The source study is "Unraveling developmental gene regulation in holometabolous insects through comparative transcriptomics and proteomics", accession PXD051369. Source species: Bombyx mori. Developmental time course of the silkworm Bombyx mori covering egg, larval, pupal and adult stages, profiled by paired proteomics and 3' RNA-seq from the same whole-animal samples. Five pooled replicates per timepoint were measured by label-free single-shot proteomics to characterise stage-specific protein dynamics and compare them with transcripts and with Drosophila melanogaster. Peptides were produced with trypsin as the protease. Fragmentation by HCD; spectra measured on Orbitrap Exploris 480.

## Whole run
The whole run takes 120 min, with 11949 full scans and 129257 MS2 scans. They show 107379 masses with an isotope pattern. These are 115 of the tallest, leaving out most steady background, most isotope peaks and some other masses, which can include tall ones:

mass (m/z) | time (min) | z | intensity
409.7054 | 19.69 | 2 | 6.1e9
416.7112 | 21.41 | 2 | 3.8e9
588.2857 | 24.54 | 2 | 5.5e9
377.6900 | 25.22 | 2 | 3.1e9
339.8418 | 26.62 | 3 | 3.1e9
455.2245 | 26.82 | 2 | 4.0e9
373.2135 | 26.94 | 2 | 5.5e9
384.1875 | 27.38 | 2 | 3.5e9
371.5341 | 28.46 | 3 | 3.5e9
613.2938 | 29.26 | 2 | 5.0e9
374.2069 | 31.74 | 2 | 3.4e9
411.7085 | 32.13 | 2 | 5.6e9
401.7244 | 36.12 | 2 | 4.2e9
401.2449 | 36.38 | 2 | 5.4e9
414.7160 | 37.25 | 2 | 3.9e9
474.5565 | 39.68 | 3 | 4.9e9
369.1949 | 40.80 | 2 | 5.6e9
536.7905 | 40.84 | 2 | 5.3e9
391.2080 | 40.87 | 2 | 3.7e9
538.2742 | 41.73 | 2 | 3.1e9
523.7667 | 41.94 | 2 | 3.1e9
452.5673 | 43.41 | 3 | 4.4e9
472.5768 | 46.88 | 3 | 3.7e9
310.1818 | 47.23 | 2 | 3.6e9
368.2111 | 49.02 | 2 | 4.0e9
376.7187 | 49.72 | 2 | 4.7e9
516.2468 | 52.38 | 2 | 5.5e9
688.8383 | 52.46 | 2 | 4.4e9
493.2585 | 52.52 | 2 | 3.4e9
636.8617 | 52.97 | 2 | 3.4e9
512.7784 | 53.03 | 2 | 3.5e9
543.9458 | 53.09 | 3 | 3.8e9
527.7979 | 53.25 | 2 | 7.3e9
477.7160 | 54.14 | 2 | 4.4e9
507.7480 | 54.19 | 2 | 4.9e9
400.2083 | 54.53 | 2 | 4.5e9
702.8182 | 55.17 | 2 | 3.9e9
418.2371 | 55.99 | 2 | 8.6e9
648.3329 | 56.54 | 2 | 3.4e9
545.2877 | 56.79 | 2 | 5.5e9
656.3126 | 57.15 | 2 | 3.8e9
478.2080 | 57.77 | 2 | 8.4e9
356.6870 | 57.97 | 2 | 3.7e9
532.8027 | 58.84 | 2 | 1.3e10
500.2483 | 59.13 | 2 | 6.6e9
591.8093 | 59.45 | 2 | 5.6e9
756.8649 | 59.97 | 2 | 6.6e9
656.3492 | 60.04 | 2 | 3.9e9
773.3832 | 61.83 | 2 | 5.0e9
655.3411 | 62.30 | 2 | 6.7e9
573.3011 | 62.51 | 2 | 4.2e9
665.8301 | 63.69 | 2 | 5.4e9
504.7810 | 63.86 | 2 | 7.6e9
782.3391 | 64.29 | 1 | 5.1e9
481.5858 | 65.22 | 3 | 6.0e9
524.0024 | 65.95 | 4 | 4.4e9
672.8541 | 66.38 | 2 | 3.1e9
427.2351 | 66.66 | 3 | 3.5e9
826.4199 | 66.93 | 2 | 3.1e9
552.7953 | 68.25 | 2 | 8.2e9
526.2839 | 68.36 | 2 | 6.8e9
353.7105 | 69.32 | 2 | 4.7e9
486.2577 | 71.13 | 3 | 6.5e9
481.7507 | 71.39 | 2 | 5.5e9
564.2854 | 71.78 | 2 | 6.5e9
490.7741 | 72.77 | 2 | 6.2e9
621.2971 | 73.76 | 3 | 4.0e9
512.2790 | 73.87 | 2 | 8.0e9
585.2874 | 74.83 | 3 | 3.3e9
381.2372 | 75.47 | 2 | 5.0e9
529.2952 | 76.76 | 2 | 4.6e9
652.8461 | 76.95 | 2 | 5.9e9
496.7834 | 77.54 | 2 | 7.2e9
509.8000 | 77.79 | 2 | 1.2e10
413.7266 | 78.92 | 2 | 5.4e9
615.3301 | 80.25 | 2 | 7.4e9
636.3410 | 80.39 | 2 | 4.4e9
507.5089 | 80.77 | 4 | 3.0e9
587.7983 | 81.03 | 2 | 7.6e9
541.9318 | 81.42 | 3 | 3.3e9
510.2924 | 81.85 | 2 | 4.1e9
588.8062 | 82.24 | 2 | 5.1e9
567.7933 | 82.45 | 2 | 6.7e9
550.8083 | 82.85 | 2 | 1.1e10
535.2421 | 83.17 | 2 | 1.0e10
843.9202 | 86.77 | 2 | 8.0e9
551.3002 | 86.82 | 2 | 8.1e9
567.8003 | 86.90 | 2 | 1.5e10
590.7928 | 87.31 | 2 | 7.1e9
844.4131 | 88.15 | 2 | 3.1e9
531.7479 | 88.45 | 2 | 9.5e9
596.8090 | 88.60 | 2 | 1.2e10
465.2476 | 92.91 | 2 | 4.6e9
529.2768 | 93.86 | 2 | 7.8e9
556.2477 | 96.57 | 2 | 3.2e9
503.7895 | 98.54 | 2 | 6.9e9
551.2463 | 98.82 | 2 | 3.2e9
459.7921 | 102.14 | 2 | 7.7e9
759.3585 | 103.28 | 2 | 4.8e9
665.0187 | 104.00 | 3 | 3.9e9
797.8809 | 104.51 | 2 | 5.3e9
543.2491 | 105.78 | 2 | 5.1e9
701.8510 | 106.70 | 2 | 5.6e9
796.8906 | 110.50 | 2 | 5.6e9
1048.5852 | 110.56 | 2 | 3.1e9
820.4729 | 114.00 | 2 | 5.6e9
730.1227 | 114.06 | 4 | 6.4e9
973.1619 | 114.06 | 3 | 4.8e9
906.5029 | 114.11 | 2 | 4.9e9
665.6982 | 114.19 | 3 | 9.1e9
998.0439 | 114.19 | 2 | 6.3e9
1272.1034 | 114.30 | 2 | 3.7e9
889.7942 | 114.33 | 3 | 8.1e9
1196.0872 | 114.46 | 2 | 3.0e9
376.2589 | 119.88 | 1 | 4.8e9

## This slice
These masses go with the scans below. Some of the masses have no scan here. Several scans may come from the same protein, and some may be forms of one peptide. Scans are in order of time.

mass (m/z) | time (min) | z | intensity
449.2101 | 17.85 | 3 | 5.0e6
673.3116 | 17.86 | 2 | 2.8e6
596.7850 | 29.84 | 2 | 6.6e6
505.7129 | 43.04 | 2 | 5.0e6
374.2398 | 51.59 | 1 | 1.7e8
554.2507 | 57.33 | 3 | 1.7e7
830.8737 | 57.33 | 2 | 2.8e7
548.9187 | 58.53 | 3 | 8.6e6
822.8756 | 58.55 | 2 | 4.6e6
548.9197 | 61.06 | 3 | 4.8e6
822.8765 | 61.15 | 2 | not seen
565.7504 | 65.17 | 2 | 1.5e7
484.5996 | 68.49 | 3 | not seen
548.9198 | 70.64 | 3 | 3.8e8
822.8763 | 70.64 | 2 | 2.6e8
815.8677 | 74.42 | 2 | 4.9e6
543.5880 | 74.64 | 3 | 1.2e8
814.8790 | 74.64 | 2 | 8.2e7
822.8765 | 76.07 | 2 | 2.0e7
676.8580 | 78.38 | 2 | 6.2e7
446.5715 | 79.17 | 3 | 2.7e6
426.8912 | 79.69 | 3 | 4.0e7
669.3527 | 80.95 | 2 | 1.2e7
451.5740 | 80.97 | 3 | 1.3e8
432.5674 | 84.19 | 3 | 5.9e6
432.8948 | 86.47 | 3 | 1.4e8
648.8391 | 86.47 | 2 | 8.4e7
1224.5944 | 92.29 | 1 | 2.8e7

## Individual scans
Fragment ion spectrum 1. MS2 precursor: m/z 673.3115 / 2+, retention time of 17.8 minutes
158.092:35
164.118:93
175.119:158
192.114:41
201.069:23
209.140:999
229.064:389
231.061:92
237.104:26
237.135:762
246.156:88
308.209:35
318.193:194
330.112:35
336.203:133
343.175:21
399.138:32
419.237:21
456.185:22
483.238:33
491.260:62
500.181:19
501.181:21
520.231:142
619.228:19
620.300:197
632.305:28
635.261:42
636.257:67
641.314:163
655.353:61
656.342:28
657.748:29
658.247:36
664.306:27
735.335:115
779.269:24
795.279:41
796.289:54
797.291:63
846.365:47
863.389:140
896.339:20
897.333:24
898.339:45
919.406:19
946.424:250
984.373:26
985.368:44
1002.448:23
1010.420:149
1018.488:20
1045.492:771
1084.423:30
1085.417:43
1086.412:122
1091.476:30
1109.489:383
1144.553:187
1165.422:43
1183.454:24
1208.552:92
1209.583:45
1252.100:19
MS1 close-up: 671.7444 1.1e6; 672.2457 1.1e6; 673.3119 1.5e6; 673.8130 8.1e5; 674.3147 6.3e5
Peak labels: 175.119 [y1 +R], 491.260 [y4 +STQ], 620.300 [y5 +E], 735.335 [y6 +D], 863.389 [y7 +Q], 1010.420 [y8 +M[+15.9949]], 1109.489 [y9 +V], 1208.552 [y10 +V], 237.135 [b2 +HV], 336.203 [b3 +V], 483.238 [b4 +M[+15.9949]], 158.092 [y1-NH3], 846.365 [y7-NH3], 946.424 [y8-CH4SO], 1045.492 [y9-CH4SO], 1091.476 [y9-H2O], 1144.553 [y10-CH4SO], 318.193 [b3-H2O], 419.237 [b4-CH4SO], 209.140 [a2], 308.209 [a3], 641.314 [prec-CH4SO²⁺], 664.306 [prec-H2O²⁺]
Ranked matches:
#1 HVVM[+15.9949]QDESTQR [very strong, 99%]
From: Vitellogenin (VG, Q27309)

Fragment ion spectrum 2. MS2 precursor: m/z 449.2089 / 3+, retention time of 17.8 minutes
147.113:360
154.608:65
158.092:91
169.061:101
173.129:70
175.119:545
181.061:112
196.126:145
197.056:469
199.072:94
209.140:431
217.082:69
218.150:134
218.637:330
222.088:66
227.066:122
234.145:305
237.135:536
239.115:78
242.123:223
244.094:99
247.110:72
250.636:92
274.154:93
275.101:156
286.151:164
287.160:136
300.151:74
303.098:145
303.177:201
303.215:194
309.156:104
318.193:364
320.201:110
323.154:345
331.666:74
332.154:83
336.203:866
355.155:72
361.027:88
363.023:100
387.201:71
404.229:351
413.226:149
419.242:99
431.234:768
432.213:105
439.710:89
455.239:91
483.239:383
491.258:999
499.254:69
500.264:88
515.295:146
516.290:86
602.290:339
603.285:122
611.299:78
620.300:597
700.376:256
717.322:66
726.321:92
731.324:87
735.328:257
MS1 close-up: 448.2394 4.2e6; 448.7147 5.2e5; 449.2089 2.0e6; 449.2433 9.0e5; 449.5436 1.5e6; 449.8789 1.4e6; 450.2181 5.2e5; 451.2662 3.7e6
Same neutral mass as scan 1, in a different charge state and at about the same time. The peaks in common include that scan's b2, b3, b4, y1, y4, y5 and y6.
Peak labels: 175.119 [y1 +R], 303.177 [y2 +Q], 404.229 [y3 +T], 491.258 [y4 +S], 620.300 [y5 +E], 735.328 [y6 +D], 237.135 [b2 +HV], 336.203 [b3 +V], 483.239 [b4 +M[+15.9949]], 242.123 [b4²⁺], 611.299 [b5 +Q], 726.321 [b6 +D], 158.092 [y1-NH3], 286.151 [y2-NH3], 387.201 [y3-NH3], 602.290 [y5-H2O], 717.322 [y6-H2O], 318.193 [b3-H2O], 419.242 [b4-CH4SO], 355.155 [b6-NH3²⁺], 209.140 [a2], 199.072 [int. ES-H2O], 217.082 [int. ES], 244.094 [int. QD], 247.110 [int. VM[+15.9949]]
Ranked matches:
#1 HVVM[+15.9949]QDESTQR [very strong, 99%]
From: Vitellogenin (VG, Q27309)

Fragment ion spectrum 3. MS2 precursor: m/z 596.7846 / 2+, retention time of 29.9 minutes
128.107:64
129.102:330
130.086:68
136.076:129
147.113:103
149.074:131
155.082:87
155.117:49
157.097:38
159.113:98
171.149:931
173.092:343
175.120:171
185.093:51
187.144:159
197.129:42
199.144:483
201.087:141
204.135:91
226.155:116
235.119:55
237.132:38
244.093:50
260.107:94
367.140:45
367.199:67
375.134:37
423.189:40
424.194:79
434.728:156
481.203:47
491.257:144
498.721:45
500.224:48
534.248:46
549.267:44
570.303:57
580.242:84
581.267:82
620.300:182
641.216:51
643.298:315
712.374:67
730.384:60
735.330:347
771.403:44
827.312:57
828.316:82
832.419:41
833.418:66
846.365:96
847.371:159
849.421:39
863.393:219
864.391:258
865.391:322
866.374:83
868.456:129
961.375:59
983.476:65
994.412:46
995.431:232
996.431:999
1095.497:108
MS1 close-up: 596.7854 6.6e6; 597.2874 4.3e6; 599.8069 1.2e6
Compared with scan 2, this peptide measures about 153.05 Da lighter. Recurring here: that scan's y1, y4, y5 and y6.
Peak labels: 175.120 [y1 +R], 491.257 [y4 +STQ], 620.300 [y5 +E], 735.330 [y6 +D], 863.393 [y7 +Q], 994.412 [y8 +M], 199.144 [b2 +VV], 846.365 [y7-NH3], 423.189 [y7-H2O²⁺], 171.149 [a2], 375.134 [int. MQD]
Ranked matches:
#1 VVMQDESTQR [very strong, 99%]
From: Vitellogenin (VG, Q27309)

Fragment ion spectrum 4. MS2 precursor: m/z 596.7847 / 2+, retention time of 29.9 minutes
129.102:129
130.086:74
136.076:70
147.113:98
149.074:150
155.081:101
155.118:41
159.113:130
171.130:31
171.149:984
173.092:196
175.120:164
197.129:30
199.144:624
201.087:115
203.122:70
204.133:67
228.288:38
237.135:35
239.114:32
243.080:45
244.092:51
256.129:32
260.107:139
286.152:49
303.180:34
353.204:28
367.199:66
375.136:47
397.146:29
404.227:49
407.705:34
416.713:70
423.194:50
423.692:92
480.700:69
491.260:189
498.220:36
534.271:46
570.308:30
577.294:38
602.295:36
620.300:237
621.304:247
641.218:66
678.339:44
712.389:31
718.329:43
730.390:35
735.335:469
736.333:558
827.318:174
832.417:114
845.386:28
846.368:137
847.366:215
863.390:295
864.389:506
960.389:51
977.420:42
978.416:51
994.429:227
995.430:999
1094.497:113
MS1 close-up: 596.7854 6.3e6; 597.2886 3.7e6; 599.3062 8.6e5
The same precursor as scan 3 and at about the same time. Recurring here: scan 3's b2, y1, y4, y5, y6, y7 and y8.
Peak labels: 175.120 [y1 +R], 303.180 [y2 +Q], 404.227 [y3 +T], 491.260 [y4 +S], 620.300 [y5 +E], 735.335 [y6 +D], 863.390 [y7 +Q], 994.429 [y8 +M], 199.144 [b2 +VV], 286.152 [y2-NH3], 602.295 [y5-H2O], 845.386 [y7-H2O], 846.368 [y7-NH3], 423.194 [y7-H2O²⁺], 423.692 [y7-NH3²⁺], 171.149 [a2], 375.136 [int. MQD]
Ranked matches:
#1 VVMQDESTQR [very strong, 99%]
From: Vitellogenin (VG, Q27309)

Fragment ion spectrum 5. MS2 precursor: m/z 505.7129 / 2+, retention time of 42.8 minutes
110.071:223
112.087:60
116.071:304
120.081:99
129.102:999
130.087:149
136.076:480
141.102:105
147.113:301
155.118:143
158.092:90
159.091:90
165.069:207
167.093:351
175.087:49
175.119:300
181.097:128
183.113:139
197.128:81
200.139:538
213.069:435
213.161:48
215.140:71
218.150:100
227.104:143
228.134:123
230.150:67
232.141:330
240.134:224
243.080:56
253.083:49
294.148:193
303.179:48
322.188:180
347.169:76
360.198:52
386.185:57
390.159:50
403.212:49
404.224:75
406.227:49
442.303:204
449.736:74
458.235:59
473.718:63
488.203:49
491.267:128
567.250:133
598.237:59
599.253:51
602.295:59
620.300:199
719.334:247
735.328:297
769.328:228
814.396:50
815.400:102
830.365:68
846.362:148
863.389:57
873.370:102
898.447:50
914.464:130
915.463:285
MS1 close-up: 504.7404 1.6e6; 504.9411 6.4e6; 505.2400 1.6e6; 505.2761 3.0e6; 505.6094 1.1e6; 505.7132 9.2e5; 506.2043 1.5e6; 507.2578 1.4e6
Compared with scan 2, this peptide measures about 335.19 Da lighter. The peaks in common include that scan's y1, y2, y3, y5 and y6.
Peak labels: 175.119 [y1 +R], 303.179 [y2 +Q], 404.224 [y3 +T], 620.300 [y5 +ES], 735.328 [y6 +D], 863.389 [y7 +Q], 158.092 [y1-NH3], 602.295 [y5-H2O], 846.362 [y7-NH3], 473.718 [prec-CH4SO²⁺], 112.087 [imm(R-NH3)]
Ranked matches:
#1 M[+15.9949]QDESTQR [strong, 90%]
From: Vitellogenin (VG, Q27309)

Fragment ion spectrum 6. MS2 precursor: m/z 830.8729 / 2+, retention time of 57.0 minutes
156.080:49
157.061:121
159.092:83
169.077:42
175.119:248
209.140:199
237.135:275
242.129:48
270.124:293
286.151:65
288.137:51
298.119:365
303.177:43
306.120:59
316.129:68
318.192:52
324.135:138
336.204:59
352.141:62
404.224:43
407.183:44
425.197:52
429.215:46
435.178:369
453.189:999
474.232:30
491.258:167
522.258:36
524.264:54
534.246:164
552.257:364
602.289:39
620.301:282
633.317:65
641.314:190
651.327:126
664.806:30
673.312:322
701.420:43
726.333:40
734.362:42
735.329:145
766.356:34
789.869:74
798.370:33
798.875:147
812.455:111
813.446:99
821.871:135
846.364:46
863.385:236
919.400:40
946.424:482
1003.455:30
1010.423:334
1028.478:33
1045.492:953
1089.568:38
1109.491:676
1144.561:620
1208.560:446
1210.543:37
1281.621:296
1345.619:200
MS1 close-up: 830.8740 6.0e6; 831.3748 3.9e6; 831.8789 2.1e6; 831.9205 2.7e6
Against scan 1, this peptide measures about 315.12 Da heavier. Recurring here: that scan's y1, y4, y5, y6, y7, y8, y9 and y10. Moved by the same mass: scan 1's b2 to 552.257 (b4 here), b3 to 651.327 (b5 here).
Peak labels: 175.119 [y1 +R], 303.177 [y2 +Q], 404.224 [y3 +T], 491.258 [y4 +S], 620.301 [y5 +E], 735.329 [y6 +D], 863.385 [y7 +Q], 1010.423 [y8 +M[+15.9949]], 1109.491 [y9 +V], 1208.560 [y10 +V], 1345.619 [y11 +H], 673.312 [y11²⁺], 766.356 [y12²⁺ +W], 316.129 [b2 +[+42.0106]-SW], 453.189 [b3 +H], 552.257 [b4 +V], 651.327 [b5 +V], 286.151 [y2-NH3], 474.232 [y4-NH3], 602.289 [y5-H2O], 846.364 [y7-NH3], 946.424 [y8-CH4SO], 1045.492 [y9-CH4SO], 1144.561 [y10-CH4SO], 1281.621 [y11-CH4SO], 641.314 [y11-CH4SO²⁺], 664.806 [y11-NH3²⁺], 298.119 [b2-H2O], 435.178 [b3-H2O], 534.246 [b4-H2O], 633.317 [b5-H2O], 734.362 [b6-CH4SO], 288.137 [a2], 425.197 [a3], 524.264 [a4], 798.875 [prec-CH4SO²⁺], 821.871 [prec-H2O²⁺], 209.140 [int. HV-CO], 237.135 [int. HV], 336.204 [int. HVV], 159.092 [imm(W)]
Ranked matches:
#1 [+42.0106]-SWHVVM[+15.9949]QDESTQR [strong, 90%]
From: Vitellogenin (VG, Q27309)

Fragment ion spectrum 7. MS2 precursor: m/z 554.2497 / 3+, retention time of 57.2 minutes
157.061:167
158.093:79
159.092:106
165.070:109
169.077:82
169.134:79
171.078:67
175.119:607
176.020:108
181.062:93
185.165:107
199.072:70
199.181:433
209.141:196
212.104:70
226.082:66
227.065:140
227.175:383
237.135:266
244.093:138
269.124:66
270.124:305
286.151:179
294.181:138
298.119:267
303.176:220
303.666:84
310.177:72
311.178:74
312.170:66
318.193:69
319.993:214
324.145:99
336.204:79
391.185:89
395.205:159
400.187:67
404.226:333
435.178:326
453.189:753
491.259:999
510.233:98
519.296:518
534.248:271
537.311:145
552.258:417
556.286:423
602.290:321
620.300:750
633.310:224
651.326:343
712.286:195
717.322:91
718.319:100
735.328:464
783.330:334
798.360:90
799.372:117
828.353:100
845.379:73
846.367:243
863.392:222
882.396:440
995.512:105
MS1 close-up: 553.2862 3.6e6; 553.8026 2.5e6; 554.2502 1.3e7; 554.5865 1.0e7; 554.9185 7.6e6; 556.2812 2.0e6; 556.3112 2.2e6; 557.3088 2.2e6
The same neutral mass as scan 6, at another charge and at about the same time. Recurring here: that scan's b5, y1, y2, y3, y4, y5, y6 and y7.
Peak labels: 175.119 [y1 +R], 303.176 [y2 +Q], 404.226 [y3 +T], 491.259 [y4 +S], 620.300 [y5 +E], 735.328 [y6 +D], 863.392 [y7 +Q], 453.189 [b3 +[+42.0106]-SWH], 552.258 [b4 +V], 651.326 [b5 +V], 798.360 [b6 +M[+15.9949]], 158.093 [y1-NH3], 286.151 [y2-NH3], 602.290 [y5-H2O], 717.322 [y6-H2O], 845.379 [y7-H2O], 846.367 [y7-NH3], 298.119 [b2-H2O], 435.178 [b3-H2O], 534.248 [b4-H2O], 633.310 [b5-H2O], 209.141 [int. HV-CO], 237.135 [int. HV], 244.093 [int. QD], 324.145 [int. WH], 336.204 [int. HVV], 159.092 [imm(W)]
Ranked matches:
#1 [+42.0106]-SWHVVM[+15.9949]QDESTQR [strong, 90%]
From: Vitellogenin (VG, Q27309)

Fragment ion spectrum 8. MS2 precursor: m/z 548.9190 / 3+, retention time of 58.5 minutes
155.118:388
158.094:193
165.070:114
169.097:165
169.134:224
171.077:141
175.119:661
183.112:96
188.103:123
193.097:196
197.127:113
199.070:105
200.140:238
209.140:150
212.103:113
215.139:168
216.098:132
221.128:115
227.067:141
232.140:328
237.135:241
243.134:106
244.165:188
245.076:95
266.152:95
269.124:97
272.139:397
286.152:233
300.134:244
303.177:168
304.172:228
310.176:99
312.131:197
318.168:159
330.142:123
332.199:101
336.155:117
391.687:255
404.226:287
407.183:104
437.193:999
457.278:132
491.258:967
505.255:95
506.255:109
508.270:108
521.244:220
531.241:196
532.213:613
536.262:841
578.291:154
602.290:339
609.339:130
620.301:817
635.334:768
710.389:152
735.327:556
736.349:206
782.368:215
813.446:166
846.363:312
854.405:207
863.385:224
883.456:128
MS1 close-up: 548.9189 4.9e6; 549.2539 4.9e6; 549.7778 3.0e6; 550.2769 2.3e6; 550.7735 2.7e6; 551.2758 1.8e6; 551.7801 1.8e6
Compared with scan 7, the neutral mass is about 15.99 Da lighter. The peaks in common include scan 7's y1, y2, y3, y4, y5, y6 and y7. Shifted by that mass: scan 7's b3 to 437.193, b4 to 536.262, b5 to 635.334, b6 to 782.368.
Peak labels: 175.119 [y1 +R], 303.177 [y2 +Q], 404.226 [y3 +T], 491.258 [y4 +S], 620.301 [y5 +E], 735.327 [y6 +D], 863.385 [y7 +Q], 300.134 [b2 +[+26.0157]-SW], 437.193 [b3 +H], 536.262 [b4 +V], 635.334 [b5 +V], 318.168 [b5²⁺], 782.368 [b6 +M[+15.9949]], 391.687 [b6²⁺], 158.094 [y1-NH3], 286.152 [y2-NH3], 602.290 [y5-H2O], 846.363 [y7-NH3], 272.139 [a2], 508.270 [a4], 209.140 [int. HV-CO], 227.067 [int. DE-H2O], 237.135 [int. HV], 245.076 [int. DE]
Ranked matches:
#1 [+26.0157]-SWHVVM[+15.9949]QDESTQR [strong, 90%]
From: Vitellogenin (VG, Q27309)

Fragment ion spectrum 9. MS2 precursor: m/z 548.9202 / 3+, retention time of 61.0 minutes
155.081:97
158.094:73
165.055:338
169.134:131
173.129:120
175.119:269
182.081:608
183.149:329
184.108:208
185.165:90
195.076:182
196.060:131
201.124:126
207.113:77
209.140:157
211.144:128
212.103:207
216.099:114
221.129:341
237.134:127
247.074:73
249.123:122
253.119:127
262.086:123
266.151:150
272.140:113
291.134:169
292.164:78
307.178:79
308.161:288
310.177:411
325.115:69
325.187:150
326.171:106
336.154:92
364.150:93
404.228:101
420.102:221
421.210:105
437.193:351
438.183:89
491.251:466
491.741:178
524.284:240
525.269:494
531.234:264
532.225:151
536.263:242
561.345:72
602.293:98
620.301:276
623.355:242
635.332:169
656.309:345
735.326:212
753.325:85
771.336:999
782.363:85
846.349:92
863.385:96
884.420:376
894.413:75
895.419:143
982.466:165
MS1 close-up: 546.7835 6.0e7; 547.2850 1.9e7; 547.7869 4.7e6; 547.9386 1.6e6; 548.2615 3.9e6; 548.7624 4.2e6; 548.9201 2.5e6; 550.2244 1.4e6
Same precursor as scan 8, but 3 min later. Recurring here: that scan's b5, b6, y1, y3, y4, y5, y6 and y7.
Peak labels: 175.119 [y1 +R], 404.228 [y3 +TQ], 491.251 [y4 +S], 620.301 [y5 +E], 735.326 [y6 +D], 863.385 [y7 +Q], 437.193 [b3 +[+26.0157]-SWH], 536.263 [b4 +V], 635.332 [b5 +V], 782.363 [b6 +M[+15.9949]], 158.094 [y1-NH3], 602.293 [y5-H2O], 846.349 [y7-NH3], 272.140 [a2]
Ranked matches:
#1 [+26.0157]-SWHVVM[+15.9949]QDESTQR [strong, 85%]
From: Vitellogenin (VG, Q27309)

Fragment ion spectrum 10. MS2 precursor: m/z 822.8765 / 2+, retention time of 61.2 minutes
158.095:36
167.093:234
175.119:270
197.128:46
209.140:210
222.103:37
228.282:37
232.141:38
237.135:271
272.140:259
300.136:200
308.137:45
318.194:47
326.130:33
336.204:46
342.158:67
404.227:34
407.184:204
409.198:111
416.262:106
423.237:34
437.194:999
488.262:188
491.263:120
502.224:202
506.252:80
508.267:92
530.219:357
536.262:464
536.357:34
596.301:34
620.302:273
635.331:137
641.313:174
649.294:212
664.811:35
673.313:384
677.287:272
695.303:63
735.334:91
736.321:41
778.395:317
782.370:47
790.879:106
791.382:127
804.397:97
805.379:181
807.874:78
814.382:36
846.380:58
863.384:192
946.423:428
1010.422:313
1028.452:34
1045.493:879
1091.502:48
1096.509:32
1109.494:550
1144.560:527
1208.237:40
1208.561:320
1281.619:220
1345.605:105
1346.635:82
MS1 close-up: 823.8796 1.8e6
The same neutral mass as scan 9, at another charge and at about the same time. The peaks in common include that scan's b5, b6, y1, y3, y4, y5, y6 and y7.
Peak labels: 175.119 [y1 +R], 404.227 [y3 +TQ], 491.263 [y4 +S], 620.302 [y5 +E], 735.334 [y6 +D], 863.384 [y7 +Q], 1010.422 [y8 +M[+15.9949]], 1109.494 [y9 +V], 1208.561 [y10 +V], 1345.605 [y11 +H], 673.313 [y11²⁺], 300.136 [b2 +[+26.0157]-SW], 437.194 [b3 +H], 536.262 [b4 +V], 635.331 [b5 +V], 782.370 [b6 +M[+15.9949]], 158.095 [y1-NH3], 946.423 [y8-CH4SO], 1045.493 [y9-CH4SO], 1144.560 [y10-CH4SO], 1281.619 [y11-CH4SO], 641.313 [y11-CH4SO²⁺], 272.140 [a2], 409.198 [a3], 508.267 [a4], 790.879 [prec-CH4SO²⁺], 209.140 [int. HV-CO], 237.135 [int. HV], 336.204 [int. HVV], 791.382 [prec-CH4SO²⁺+i]
Ranked matches:
#1 [+26.0157]-SWHVVM[+15.9949]QDESTQR [strong, 85%]
From: Vitellogenin (VG, Q27309)

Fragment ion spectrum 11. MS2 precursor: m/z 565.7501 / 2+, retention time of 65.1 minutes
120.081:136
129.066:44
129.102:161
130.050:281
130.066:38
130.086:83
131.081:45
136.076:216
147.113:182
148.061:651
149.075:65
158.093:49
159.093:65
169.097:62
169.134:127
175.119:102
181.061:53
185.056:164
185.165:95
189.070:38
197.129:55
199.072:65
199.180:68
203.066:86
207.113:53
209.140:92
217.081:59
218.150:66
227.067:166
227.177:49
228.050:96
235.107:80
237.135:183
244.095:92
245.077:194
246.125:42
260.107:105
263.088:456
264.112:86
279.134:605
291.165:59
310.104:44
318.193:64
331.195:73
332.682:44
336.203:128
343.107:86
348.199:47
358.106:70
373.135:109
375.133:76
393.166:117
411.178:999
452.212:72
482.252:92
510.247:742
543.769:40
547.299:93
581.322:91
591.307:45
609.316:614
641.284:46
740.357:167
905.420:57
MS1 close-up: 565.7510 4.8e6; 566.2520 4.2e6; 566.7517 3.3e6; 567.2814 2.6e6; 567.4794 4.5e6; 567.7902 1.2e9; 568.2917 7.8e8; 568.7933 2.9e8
Peak labels: 148.061 [y1 +E], 263.088 [y2 +D], 411.178 [b3 +SWH], 510.247 [b4 +V], 609.316 [b5 +V], 740.357 [b6 +M], 130.050 [y1-H2O], 245.077 [y2-H2O], 373.135 [y3-H2O], 393.166 [b3-H2O], 591.307 [b5-H2O], 246.125 [a2], 482.252 [a4], 581.322 [a5], 209.140 [int. HV-CO], 237.135 [int. HV], 244.095 [int. QD], 260.107 [int. MQ], 336.203 [int. HVV], 375.133 [int. MQD], 159.093 [imm(W)]
Ranked matches:
#1 SWHVVMQDE [very strong, 99%]
From: Vitellogenin (VG, Q27309)

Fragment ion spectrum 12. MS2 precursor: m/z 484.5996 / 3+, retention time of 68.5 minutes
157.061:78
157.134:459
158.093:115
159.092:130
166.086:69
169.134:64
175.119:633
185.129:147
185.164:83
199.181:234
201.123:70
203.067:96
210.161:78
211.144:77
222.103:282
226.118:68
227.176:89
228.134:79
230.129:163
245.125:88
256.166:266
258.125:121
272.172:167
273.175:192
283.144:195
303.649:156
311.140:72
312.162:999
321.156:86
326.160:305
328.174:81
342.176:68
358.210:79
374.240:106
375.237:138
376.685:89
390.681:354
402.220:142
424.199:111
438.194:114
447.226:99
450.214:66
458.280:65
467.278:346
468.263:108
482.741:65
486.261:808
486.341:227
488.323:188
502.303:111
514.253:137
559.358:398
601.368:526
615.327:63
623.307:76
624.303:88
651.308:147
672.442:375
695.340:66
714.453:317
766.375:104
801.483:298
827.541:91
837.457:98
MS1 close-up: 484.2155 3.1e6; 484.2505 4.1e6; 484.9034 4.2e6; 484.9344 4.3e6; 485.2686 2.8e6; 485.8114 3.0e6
Peak labels: 175.119 [y1 +R], 375.237 [y3 +LS], 488.323 [y4 +I], 559.358 [y5 +A], 672.442 [y6 +L], 801.483 [y7 +E], 328.174 [b3 +RGN], 514.253 [b4 +W], 651.308 [b5 +H], 326.160 [b5²⁺], 390.681 [b6²⁺ +E], 447.226 [b7²⁺ +L], 482.741 [b8²⁺ +A], 158.093 [y1-NH3], 245.125 [y2-NH3], 358.210 [y3-NH3], 486.261 [a4], 159.092 [imm(W)]
Ranked matches:
#1 RGNWHELAILSR [very strong, 99%]
From: Vitellogenin (VG, Q27309)

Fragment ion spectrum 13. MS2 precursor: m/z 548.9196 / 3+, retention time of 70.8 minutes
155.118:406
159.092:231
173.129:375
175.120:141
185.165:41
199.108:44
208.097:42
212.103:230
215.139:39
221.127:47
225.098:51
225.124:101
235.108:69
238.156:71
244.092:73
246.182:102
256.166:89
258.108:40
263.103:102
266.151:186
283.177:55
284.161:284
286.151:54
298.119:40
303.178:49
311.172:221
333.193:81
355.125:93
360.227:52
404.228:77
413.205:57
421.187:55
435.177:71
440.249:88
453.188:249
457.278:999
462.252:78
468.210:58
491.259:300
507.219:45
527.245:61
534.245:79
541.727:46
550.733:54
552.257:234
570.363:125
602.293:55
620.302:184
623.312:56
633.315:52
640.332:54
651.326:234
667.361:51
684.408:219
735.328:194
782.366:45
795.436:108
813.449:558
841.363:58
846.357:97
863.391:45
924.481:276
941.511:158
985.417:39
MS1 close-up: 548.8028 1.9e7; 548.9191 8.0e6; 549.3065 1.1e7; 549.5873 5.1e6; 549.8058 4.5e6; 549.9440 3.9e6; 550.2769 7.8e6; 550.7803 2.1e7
Against scan 7, the neutral mass is about 15.99 Da lighter. Recurring here: that scan's b5, y1, y2, y3, y4, y5, y6 and y7. Shifted by that mass: scan 7's b6 to 782.366.
Peak labels: 175.120 [y1 +R], 303.178 [y2 +Q], 404.228 [y3 +T], 491.259 [y4 +S], 620.302 [y5 +E], 735.328 [y6 +D], 863.391 [y7 +Q], 453.188 [b3 +[+42.0106]-SWH], 552.257 [b4 +V], 651.326 [b5 +V], 782.366 [b6 +M], 286.151 [y2-NH3], 602.293 [y5-H2O], 846.357 [y7-NH3], 298.119 [b2-H2O], 435.177 [b3-H2O], 534.245 [b4-H2O], 633.315 [b5-H2O], 159.092 [imm(W)]
Ranked matches:
#1 [+42.0106]-SWHVVMQDESTQR [strong, 85%]
From: Vitellogenin (VG, Q27309)

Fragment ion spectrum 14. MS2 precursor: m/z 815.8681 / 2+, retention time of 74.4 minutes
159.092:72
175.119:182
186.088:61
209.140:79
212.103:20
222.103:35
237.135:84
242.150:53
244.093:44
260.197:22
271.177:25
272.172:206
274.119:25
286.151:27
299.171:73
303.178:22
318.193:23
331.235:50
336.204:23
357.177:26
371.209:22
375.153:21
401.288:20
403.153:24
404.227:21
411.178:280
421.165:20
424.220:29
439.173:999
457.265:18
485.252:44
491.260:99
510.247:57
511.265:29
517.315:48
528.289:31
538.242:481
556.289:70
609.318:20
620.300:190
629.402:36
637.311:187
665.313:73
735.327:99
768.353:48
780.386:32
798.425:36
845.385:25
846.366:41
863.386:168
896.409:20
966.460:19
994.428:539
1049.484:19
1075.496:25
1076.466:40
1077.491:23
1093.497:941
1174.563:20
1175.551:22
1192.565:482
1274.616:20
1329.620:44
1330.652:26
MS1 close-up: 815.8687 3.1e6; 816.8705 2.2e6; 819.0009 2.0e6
Compared with scan 13, this peptide measures about 14.02 Da lighter. The peaks in common include that scan's y1, y2, y3, y4, y5, y6 and y7. Moved by the same mass: that scan's b3 to 439.173, b4 to 538.242, b5 to 637.311, b6 to 768.353.
Peak labels: 175.119 [y1 +R], 303.178 [y2 +Q], 404.227 [y3 +T], 491.260 [y4 +S], 620.300 [y5 +E], 735.327 [y6 +D], 863.386 [y7 +Q], 994.428 [y8 +M], 1093.497 [y9 +V], 1192.565 [y10 +V], 1329.620 [y11 +H], 665.313 [y11²⁺], 439.173 [b3 +[+27.9949]-SWH], 538.242 [b4 +V], 637.311 [b5 +V], 768.353 [b6 +M], 896.409 [b7 +Q], 286.151 [y2-NH3], 846.366 [y7-NH3], 1075.496 [y9-H2O], 1076.466 [y9-NH3], 1174.563 [y10-H2O], 421.165 [b3-H2O], 274.119 [a2], 411.178 [a3], 510.247 [a4], 609.318 [a5], 209.140 [int. HV-CO], 237.135 [int. HV], 244.093 [int. QD], 336.204 [int. HVV], 159.092 [imm(W)]
Ranked matches:
#1 [+27.9949]-SWHVVMQDESTQR [strong, 85%]
#2 S[+27.9949]WHVVMQDESTQR [very weak, 5%]
Positional isomers that this scan does not fully resolve.
From: Vitellogenin (VG, Q27309)

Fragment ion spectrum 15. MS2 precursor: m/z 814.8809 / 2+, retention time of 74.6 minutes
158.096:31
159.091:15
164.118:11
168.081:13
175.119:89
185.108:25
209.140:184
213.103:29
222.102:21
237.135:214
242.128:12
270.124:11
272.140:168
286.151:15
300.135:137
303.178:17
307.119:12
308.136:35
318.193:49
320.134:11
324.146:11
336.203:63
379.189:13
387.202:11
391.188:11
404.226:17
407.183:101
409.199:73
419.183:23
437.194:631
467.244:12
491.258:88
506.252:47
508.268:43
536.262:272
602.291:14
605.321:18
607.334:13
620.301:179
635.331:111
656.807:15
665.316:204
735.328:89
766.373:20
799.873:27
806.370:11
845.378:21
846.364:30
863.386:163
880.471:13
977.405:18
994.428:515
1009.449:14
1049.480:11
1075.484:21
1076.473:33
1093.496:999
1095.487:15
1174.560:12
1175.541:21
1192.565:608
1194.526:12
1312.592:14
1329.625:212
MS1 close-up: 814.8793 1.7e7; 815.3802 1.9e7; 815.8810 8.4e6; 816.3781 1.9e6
Relative to scan 8, this peptide measures about 15.99 Da lighter. The peaks in common include scan 8's b5, y1, y2, y3, y4, y5, y6 and y7. Moved by the same mass: scan 8's b6 to 766.373.
Peak labels: 175.119 [y1 +R], 303.178 [y2 +Q], 404.226 [y3 +T], 491.258 [y4 +S], 620.301 [y5 +E], 735.328 [y6 +D], 863.386 [y7 +Q], 994.428 [y8 +M], 1093.496 [y9 +V], 1192.565 [y10 +V], 1329.625 [y11 +H], 665.316 [y11²⁺], 300.135 [b2 +[+26.0157]-SW], 437.194 [b3 +H], 536.262 [b4 +V], 635.331 [b5 +V], 766.373 [b6 +M], 1009.449 [b8 +QD], 286.151 [y2-NH3], 387.202 [y3-NH3], 602.291 [y5-H2O], 845.378 [y7-H2O], 846.364 [y7-NH3], 977.405 [y8-NH3], 1075.484 [y9-H2O], 1076.473 [y9-NH3], 1174.560 [y10-H2O], 1175.541 [y10-NH3], 1312.592 [y11-NH3], 656.807 [y11-NH3²⁺], 419.183 [b3-H2O], 272.140 [a2], 409.199 [a3], 508.268 [a4], 607.334 [a5], 806.370 [prec-NH3²⁺], 209.140 [int. HV-CO], 237.135 [int. HV], 324.146 [int. WH], 336.203 [int. HVV], 467.244 [int. HVVM], 159.091 [imm(W)]
Ranked matches:
#1 [+26.0157]-SWHVVMQDESTQR [strong, 85%]
From: Vitellogenin (VG, Q27309)

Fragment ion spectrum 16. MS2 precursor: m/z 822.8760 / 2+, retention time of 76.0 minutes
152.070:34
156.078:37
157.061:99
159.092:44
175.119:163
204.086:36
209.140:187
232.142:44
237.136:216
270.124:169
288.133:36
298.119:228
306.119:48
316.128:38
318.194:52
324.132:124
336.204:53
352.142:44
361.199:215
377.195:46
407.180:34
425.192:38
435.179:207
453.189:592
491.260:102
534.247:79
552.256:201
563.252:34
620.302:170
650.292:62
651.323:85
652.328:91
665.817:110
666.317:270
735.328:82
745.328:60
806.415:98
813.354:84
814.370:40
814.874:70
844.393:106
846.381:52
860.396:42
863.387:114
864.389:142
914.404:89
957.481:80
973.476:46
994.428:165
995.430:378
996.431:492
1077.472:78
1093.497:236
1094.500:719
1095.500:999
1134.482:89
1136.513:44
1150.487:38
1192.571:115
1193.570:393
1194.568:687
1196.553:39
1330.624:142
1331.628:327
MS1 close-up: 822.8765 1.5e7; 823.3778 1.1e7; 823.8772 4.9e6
The same neutral mass as scan 13, at another charge, but 5 min later. Shared peaks include that scan's b3, b4, b5, y1, y4, y5, y6 and y7.
Peak labels: 175.119 [y1 +R], 491.260 [y4 +STQ], 620.302 [y5 +E], 735.328 [y6 +D], 863.387 [y7 +Q], 994.428 [y8 +M], 1093.497 [y9 +V], 1192.571 [y10 +V], 316.128 [b2 +[+42.0106]-SW], 453.189 [b3 +H], 552.256 [b4 +V], 651.323 [b5 +V], 298.119 [b2-H2O], 435.179 [b3-H2O], 534.247 [b4-H2O], 288.133 [a2], 425.192 [a3], 814.370 [prec-NH3²⁺], 336.204 [int. HVV], 159.092 [imm(W)], 814.874 [prec-NH3²⁺+i]
Ranked matches:
#1 [+42.0106]-SWHVVMQDESTQR [moderate, 70%]
From: Vitellogenin (VG, Q27309), if the peptide is right

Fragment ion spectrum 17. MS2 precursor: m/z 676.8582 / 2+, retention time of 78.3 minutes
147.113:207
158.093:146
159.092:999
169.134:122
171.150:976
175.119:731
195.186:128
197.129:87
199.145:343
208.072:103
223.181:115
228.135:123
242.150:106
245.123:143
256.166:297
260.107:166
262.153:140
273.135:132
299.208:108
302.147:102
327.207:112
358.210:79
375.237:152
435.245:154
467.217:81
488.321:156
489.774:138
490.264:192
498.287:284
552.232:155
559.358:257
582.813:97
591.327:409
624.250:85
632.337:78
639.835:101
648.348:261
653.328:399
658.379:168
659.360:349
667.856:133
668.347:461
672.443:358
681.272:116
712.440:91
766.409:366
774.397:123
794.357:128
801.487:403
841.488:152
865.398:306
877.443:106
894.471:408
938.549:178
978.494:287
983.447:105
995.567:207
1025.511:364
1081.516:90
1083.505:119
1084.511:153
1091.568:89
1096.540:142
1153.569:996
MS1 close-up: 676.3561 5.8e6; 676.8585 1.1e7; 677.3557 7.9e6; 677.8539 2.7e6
Against scan 12, this peptide measures about 99.08 Da lighter. Recurring here: that scan's y1, y3, y4, y5, y6 and y7. Shifted by that mass: scan 12's b5 to 552.232 (b4 here).
Peak labels: 175.119 [y1 +R], 262.153 [y2 +S], 375.237 [y3 +L], 488.321 [y4 +I], 559.358 [y5 +A], 672.443 [y6 +L], 801.487 [y7 +E], 995.567 [y8 +H[+57.0215]], 498.287 [y8²⁺], 591.327 [y9²⁺ +W], 648.348 [y10²⁺ +N], 552.232 [b4], 681.272 [b5 +E], 794.357 [b6 +L], 865.398 [b7 +A], 1091.568 [b9 +IL], 158.093 [y1-NH3], 245.123 [y2-NH3], 358.210 [y3-NH3], 489.774 [y8-NH3²⁺], 582.813 [y9-NH3²⁺], 639.835 [y10-NH3²⁺], 667.856 [prec-H2O²⁺], 668.347 [prec-NH3²⁺], 624.250 [int. NWH[+57.0215]E], 159.092 [imm(W)]
Ranked matches:
#1 GNWH[+57.0215]ELAILSR [moderate, 75%]
From: Vitellogenin (VG, Q27309), if the peptide is right

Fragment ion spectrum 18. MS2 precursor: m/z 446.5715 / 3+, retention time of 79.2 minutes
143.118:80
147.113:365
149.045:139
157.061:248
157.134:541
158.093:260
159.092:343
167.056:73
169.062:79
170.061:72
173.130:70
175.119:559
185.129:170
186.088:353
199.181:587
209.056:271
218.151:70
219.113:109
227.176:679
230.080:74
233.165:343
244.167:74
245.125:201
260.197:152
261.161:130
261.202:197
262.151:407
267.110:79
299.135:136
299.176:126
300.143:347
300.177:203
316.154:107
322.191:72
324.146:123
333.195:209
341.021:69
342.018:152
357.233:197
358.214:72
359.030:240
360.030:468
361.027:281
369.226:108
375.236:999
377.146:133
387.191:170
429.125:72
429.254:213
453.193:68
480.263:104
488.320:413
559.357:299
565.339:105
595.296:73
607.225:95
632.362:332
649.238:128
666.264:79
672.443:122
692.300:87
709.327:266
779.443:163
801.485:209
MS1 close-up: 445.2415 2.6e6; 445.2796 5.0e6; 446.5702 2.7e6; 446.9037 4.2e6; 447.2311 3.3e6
Compared with scan 12, this peptide measures about 114.08 Da lighter. Shared peaks include that scan's y1, y3, y4, y5, y6 and y7.
Peak labels: 175.119 [y1 +R], 262.151 [y2 +S], 375.236 [y3 +L], 488.320 [y4 +I], 559.357 [y5 +A], 672.443 [y6 +L], 801.485 [y7 +E], 666.264 [b5], 158.093 [y1-NH3], 245.125 [y2-NH3], 649.238 [b5-NH3], 186.088 [a2], 159.092 [imm(W)]
Ranked matches:
#1 [+42.0106]-GNWHELAILSR [strong, 85%]
From: Vitellogenin (VG, Q27309)

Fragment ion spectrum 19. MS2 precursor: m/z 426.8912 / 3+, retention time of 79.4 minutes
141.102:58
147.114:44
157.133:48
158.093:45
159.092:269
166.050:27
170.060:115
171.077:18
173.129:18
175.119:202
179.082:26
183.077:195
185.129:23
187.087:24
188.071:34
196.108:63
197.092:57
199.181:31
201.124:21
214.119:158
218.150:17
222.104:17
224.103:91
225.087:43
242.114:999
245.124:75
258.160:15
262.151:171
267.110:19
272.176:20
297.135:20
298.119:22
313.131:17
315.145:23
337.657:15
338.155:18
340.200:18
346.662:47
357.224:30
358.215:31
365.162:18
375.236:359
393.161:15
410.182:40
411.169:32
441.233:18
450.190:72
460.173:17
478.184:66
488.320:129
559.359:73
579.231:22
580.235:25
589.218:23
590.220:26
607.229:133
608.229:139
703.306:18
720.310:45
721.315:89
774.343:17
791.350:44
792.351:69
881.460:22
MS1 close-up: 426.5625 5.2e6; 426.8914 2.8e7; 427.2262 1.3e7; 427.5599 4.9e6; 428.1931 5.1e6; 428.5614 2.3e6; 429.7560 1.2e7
Relative to scan 18, the neutral mass is about 59.04 Da lighter. Recurring here: that scan's y1, y2, y3, y4 and y5. Shifted by that mass: that scan's b5 to 607.229.
Peak labels: 175.119 [y1 +R], 262.151 [y2 +S], 375.236 [y3 +L], 488.320 [y4 +I], 559.359 [y5 +A], 478.184 [b4], 607.229 [b5 +E], 720.310 [b6 +L], 791.350 [b7 +A], 158.093 [y1-NH3], 245.124 [y2-NH3], 357.224 [y3-H2O], 460.173 [b4-H2O], 589.218 [b5-H2O], 313.131 [a3], 450.190 [a4], 579.231 [a5], 159.092 [imm(W)]
Ranked matches:
#1 GN[-17.0265]WHELAILSR [moderate, 70%]
From: Vitellogenin (VG, Q27309), if the peptide is right

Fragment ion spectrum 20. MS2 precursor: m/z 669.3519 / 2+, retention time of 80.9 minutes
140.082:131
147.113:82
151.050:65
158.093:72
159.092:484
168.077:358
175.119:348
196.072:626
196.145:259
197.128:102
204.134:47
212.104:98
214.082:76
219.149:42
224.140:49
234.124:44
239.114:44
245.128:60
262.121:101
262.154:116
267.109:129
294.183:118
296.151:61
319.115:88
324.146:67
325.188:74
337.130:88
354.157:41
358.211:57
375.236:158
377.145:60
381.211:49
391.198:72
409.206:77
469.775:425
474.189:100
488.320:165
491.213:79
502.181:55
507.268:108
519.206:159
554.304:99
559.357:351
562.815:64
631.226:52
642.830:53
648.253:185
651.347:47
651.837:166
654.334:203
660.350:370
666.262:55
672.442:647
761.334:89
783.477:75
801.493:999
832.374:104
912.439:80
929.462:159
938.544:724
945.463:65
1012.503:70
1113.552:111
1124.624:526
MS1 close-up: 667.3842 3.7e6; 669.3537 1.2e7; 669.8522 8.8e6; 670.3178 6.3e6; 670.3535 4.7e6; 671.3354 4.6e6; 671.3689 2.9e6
Same neutral mass as scan 18, at another charge, but 2 min later. The peaks in common include that scan's b5, y1, y2, y3, y4, y5 and y6.
Peak labels: 175.119 [y1 +R], 262.154 [y2 +S], 375.236 [y3 +L], 488.320 [y4 +I], 559.357 [y5 +A], 672.442 [y6 +L], 938.544 [y8 +HE], 469.775 [y8²⁺], 1124.624 [y9 +W], 562.815 [y9²⁺], 214.082 [b2 +[+42.0106]-GN], 666.262 [b5 +WHE], 158.093 [y1-NH3], 245.128 [y2-NH3], 358.211 [y3-NH3], 783.477 [y7-H2O], 554.304 [y9-NH3²⁺], 196.072 [b2-H2O], 519.206 [b4-H2O], 648.253 [b5-H2O], 761.334 [b6-H2O], 832.374 [b7-H2O], 945.463 [b8-H2O], 660.350 [prec-H2O²⁺], 239.114 [int. HE-CO], 267.109 [int. HE], 296.151 [int. WH-CO], 324.146 [int. WH], 159.092 [imm(W)]
Ranked matches:
#1 [+42.0106]-GNWHELAILSR [strong, 90%]
From: Vitellogenin (VG, Q27309)

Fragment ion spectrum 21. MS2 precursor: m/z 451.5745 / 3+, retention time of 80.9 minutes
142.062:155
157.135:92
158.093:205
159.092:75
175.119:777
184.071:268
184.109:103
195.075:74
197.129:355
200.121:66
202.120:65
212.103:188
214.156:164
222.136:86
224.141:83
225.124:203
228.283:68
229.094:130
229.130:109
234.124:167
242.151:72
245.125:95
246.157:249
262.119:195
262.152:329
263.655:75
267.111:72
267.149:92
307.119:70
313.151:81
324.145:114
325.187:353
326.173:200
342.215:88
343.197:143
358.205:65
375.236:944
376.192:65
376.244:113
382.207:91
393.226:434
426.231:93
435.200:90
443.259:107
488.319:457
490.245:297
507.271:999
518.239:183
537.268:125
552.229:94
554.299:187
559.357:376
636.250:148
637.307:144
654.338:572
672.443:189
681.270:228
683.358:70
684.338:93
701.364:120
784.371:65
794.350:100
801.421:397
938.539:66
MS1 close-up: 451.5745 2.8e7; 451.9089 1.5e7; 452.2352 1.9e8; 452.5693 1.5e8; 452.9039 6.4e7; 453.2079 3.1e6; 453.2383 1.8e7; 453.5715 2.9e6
Compared with scan 18, this peptide measures about 15.01 Da heavier. The peaks in common include scan 18's y1, y2, y3, y4, y5 and y6. Moved by the same mass: scan 18's b5 to 681.270.
Peak labels: 175.119 [y1 +R], 262.152 [y2 +S], 375.236 [y3 +L], 488.319 [y4 +I], 559.357 [y5 +A], 672.443 [y6 +L], 938.539 [y8 +HE], 229.094 [b2 +[+57.0215]-GN], 552.229 [b4 +WH], 681.270 [b5 +E], 794.350 [b6 +L], 158.093 [y1-NH3], 245.125 [y2-NH3], 358.205 [y3-NH3], 554.299 [y9-NH3²⁺], 159.092 [imm(W)]
Ranked matches:
#1 [+57.0215]-GNWHELAILSR [moderate, 70%]
From: Vitellogenin (VG, Q27309), if the peptide is right

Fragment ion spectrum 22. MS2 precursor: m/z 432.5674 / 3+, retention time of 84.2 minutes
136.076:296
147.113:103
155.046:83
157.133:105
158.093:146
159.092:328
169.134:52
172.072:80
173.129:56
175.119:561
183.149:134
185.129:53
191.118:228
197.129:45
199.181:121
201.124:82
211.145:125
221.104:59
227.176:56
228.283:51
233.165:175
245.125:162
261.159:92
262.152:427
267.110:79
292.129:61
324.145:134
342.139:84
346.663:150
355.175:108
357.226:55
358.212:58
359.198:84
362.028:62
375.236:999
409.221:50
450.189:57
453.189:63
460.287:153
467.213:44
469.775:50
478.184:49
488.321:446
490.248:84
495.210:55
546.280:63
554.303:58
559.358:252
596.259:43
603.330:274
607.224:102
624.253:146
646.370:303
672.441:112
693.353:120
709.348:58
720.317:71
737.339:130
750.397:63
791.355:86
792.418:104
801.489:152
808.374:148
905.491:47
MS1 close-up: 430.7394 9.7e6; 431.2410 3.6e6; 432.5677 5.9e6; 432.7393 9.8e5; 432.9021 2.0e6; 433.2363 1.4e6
Compared with scan 20, this peptide measures about 42.01 Da lighter. Recurring here: that scan's y1, y2, y3, y4, y5, y6 and y8²⁺. Moved by the same mass: that scan's b2 to 172.072, b5 to 624.253.
Peak labels: 175.119 [y1 +R], 262.152 [y2 +S], 375.236 [y3 +L], 488.321 [y4 +I], 559.358 [y5 +A], 672.441 [y6 +L], 801.489 [y7 +E], 469.775 [y8²⁺ +H], 172.072 [b2 +GN], 495.210 [b4 +WH], 624.253 [b5 +E], 737.339 [b6 +L], 808.374 [b7 +A], 158.093 [y1-NH3], 245.125 [y2-NH3], 357.226 [y3-H2O], 358.212 [y3-NH3], 554.303 [y9-NH3²⁺], 155.046 [b2-NH3], 478.184 [b4-NH3], 607.224 [b5-NH3], 720.317 [b6-NH3], 791.355 [b7-NH3], 467.213 [a4], 596.259 [a5], 709.348 [a6], 157.133 [int. LA-CO], 173.129 [int. LS-CO], 185.129 [int. LA], 199.181 [int. IL-CO], 201.124 [int. LS], 227.176 [int. IL], 267.110 [int. HE], 324.145 [int. WH], 453.189 [int. WHE], 159.092 [imm(W)]
Ranked matches:
#1 GNWHELAILSR [very strong, 99%]
From: Vitellogenin (VG, Q27309)

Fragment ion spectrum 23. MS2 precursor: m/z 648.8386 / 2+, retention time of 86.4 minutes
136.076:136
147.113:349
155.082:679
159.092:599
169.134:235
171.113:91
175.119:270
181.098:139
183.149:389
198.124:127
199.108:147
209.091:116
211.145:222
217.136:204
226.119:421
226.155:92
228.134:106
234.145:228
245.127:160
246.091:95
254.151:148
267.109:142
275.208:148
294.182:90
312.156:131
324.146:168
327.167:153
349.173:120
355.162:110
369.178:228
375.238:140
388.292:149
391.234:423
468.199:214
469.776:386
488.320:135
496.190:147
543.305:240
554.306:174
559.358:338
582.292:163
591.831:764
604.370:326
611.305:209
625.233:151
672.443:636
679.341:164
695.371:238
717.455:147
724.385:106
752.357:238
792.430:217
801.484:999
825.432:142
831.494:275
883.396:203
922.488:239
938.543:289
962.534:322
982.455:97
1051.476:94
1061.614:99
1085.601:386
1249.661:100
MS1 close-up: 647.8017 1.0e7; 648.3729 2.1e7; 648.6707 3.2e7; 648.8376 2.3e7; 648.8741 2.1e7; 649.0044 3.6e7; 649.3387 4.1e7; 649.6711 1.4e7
Against scan 22, the neutral mass is about 0.98 Da heavier. The peaks in common include that scan's y1, y3, y4, y5, y6, y7 and y8²⁺. Shifted by that mass: that scan's b4 to 496.190, b5 to 625.233.
Peak labels: 175.119 [y1 +R], 375.238 [y3 +LS], 488.320 [y4 +I], 559.358 [y5 +A], 672.443 [y6 +L], 801.484 [y7 +E], 938.543 [y8 +H], 469.776 [y8²⁺], 496.190 [b4], 625.233 [b5 +E], 245.127 [y2-NH3], 554.306 [y9-NH3²⁺], 468.199 [a4], 159.092 [imm(W)]
Ranked matches:
#1 GN[+0.9840]WHELAILSR [strong, 95%]
From: Vitellogenin (VG, Q27309)

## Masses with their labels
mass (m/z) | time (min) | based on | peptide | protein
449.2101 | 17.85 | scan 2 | HVVM[+15.9949]QDESTQR | VG
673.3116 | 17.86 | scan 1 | HVVM[+15.9949]QDESTQR | VG
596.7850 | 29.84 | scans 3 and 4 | VVMQDESTQR | VG
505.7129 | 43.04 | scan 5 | M[+15.9949]QDESTQR | VG
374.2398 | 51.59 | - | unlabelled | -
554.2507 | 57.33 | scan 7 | [+42.0106]-SWHVVM[+15.9949]QDESTQR | VG
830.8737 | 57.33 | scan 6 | [+42.0106]-SWHVVM[+15.9949]QDESTQR | VG
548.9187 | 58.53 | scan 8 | [+26.0157]-SWHVVM[+15.9949]QDESTQR | VG
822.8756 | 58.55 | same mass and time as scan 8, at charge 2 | [+26.0157]-SWHVVM[+15.9949]QDESTQR | VG
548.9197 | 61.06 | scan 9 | [+26.0157]-SWHVVM[+15.9949]QDESTQR | VG
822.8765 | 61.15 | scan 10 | [+26.0157]-SWHVVM[+15.9949]QDESTQR | VG
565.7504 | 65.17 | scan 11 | SWHVVMQDE | VG
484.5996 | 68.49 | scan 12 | RGNWHELAILSR | VG
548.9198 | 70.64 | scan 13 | [+42.0106]-SWHVVMQDESTQR | VG
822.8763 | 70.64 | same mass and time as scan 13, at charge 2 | [+42.0106]-SWHVVMQDESTQR | VG
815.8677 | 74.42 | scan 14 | [+27.9949]-SWHVVMQDESTQR (site uncertain) | VG
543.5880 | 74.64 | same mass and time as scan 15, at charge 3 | [+26.0157]-SWHVVMQDESTQR | VG
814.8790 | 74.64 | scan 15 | [+26.0157]-SWHVVMQDESTQR | VG
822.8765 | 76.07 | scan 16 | [+42.0106]-SWHVVMQDESTQR (uncertain) | VG, if the peptide is right
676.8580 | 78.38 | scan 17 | GNWH[+57.0215]ELAILSR (uncertain) | VG, if the peptide is right
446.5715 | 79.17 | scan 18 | [+42.0106]-GNWHELAILSR | VG
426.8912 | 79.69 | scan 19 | GN[-17.0265]WHELAILSR (uncertain) | VG, if the peptide is right
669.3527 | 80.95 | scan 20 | [+42.0106]-GNWHELAILSR | VG
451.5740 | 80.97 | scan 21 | [+57.0215]-GNWHELAILSR (uncertain) | VG, if the peptide is right
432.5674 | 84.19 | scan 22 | GNWHELAILSR | VG
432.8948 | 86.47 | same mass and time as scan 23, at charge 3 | GN[+0.9840]WHELAILSR | VG
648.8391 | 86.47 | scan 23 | GN[+0.9840]WHELAILSR | VG
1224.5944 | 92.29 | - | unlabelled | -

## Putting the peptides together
- Scans 1, 2, 3, 4, 5, 6, 7, 8, 9, 10, 11, 12, 13, 14, 15, 18, 20, 22 and 23: 7 peptides of Vitellogenin (VG, Q27309). These scans cover residues 1473-1496 of its 1782 residues. Scans 16, 17, 19 and 21 may belong here too.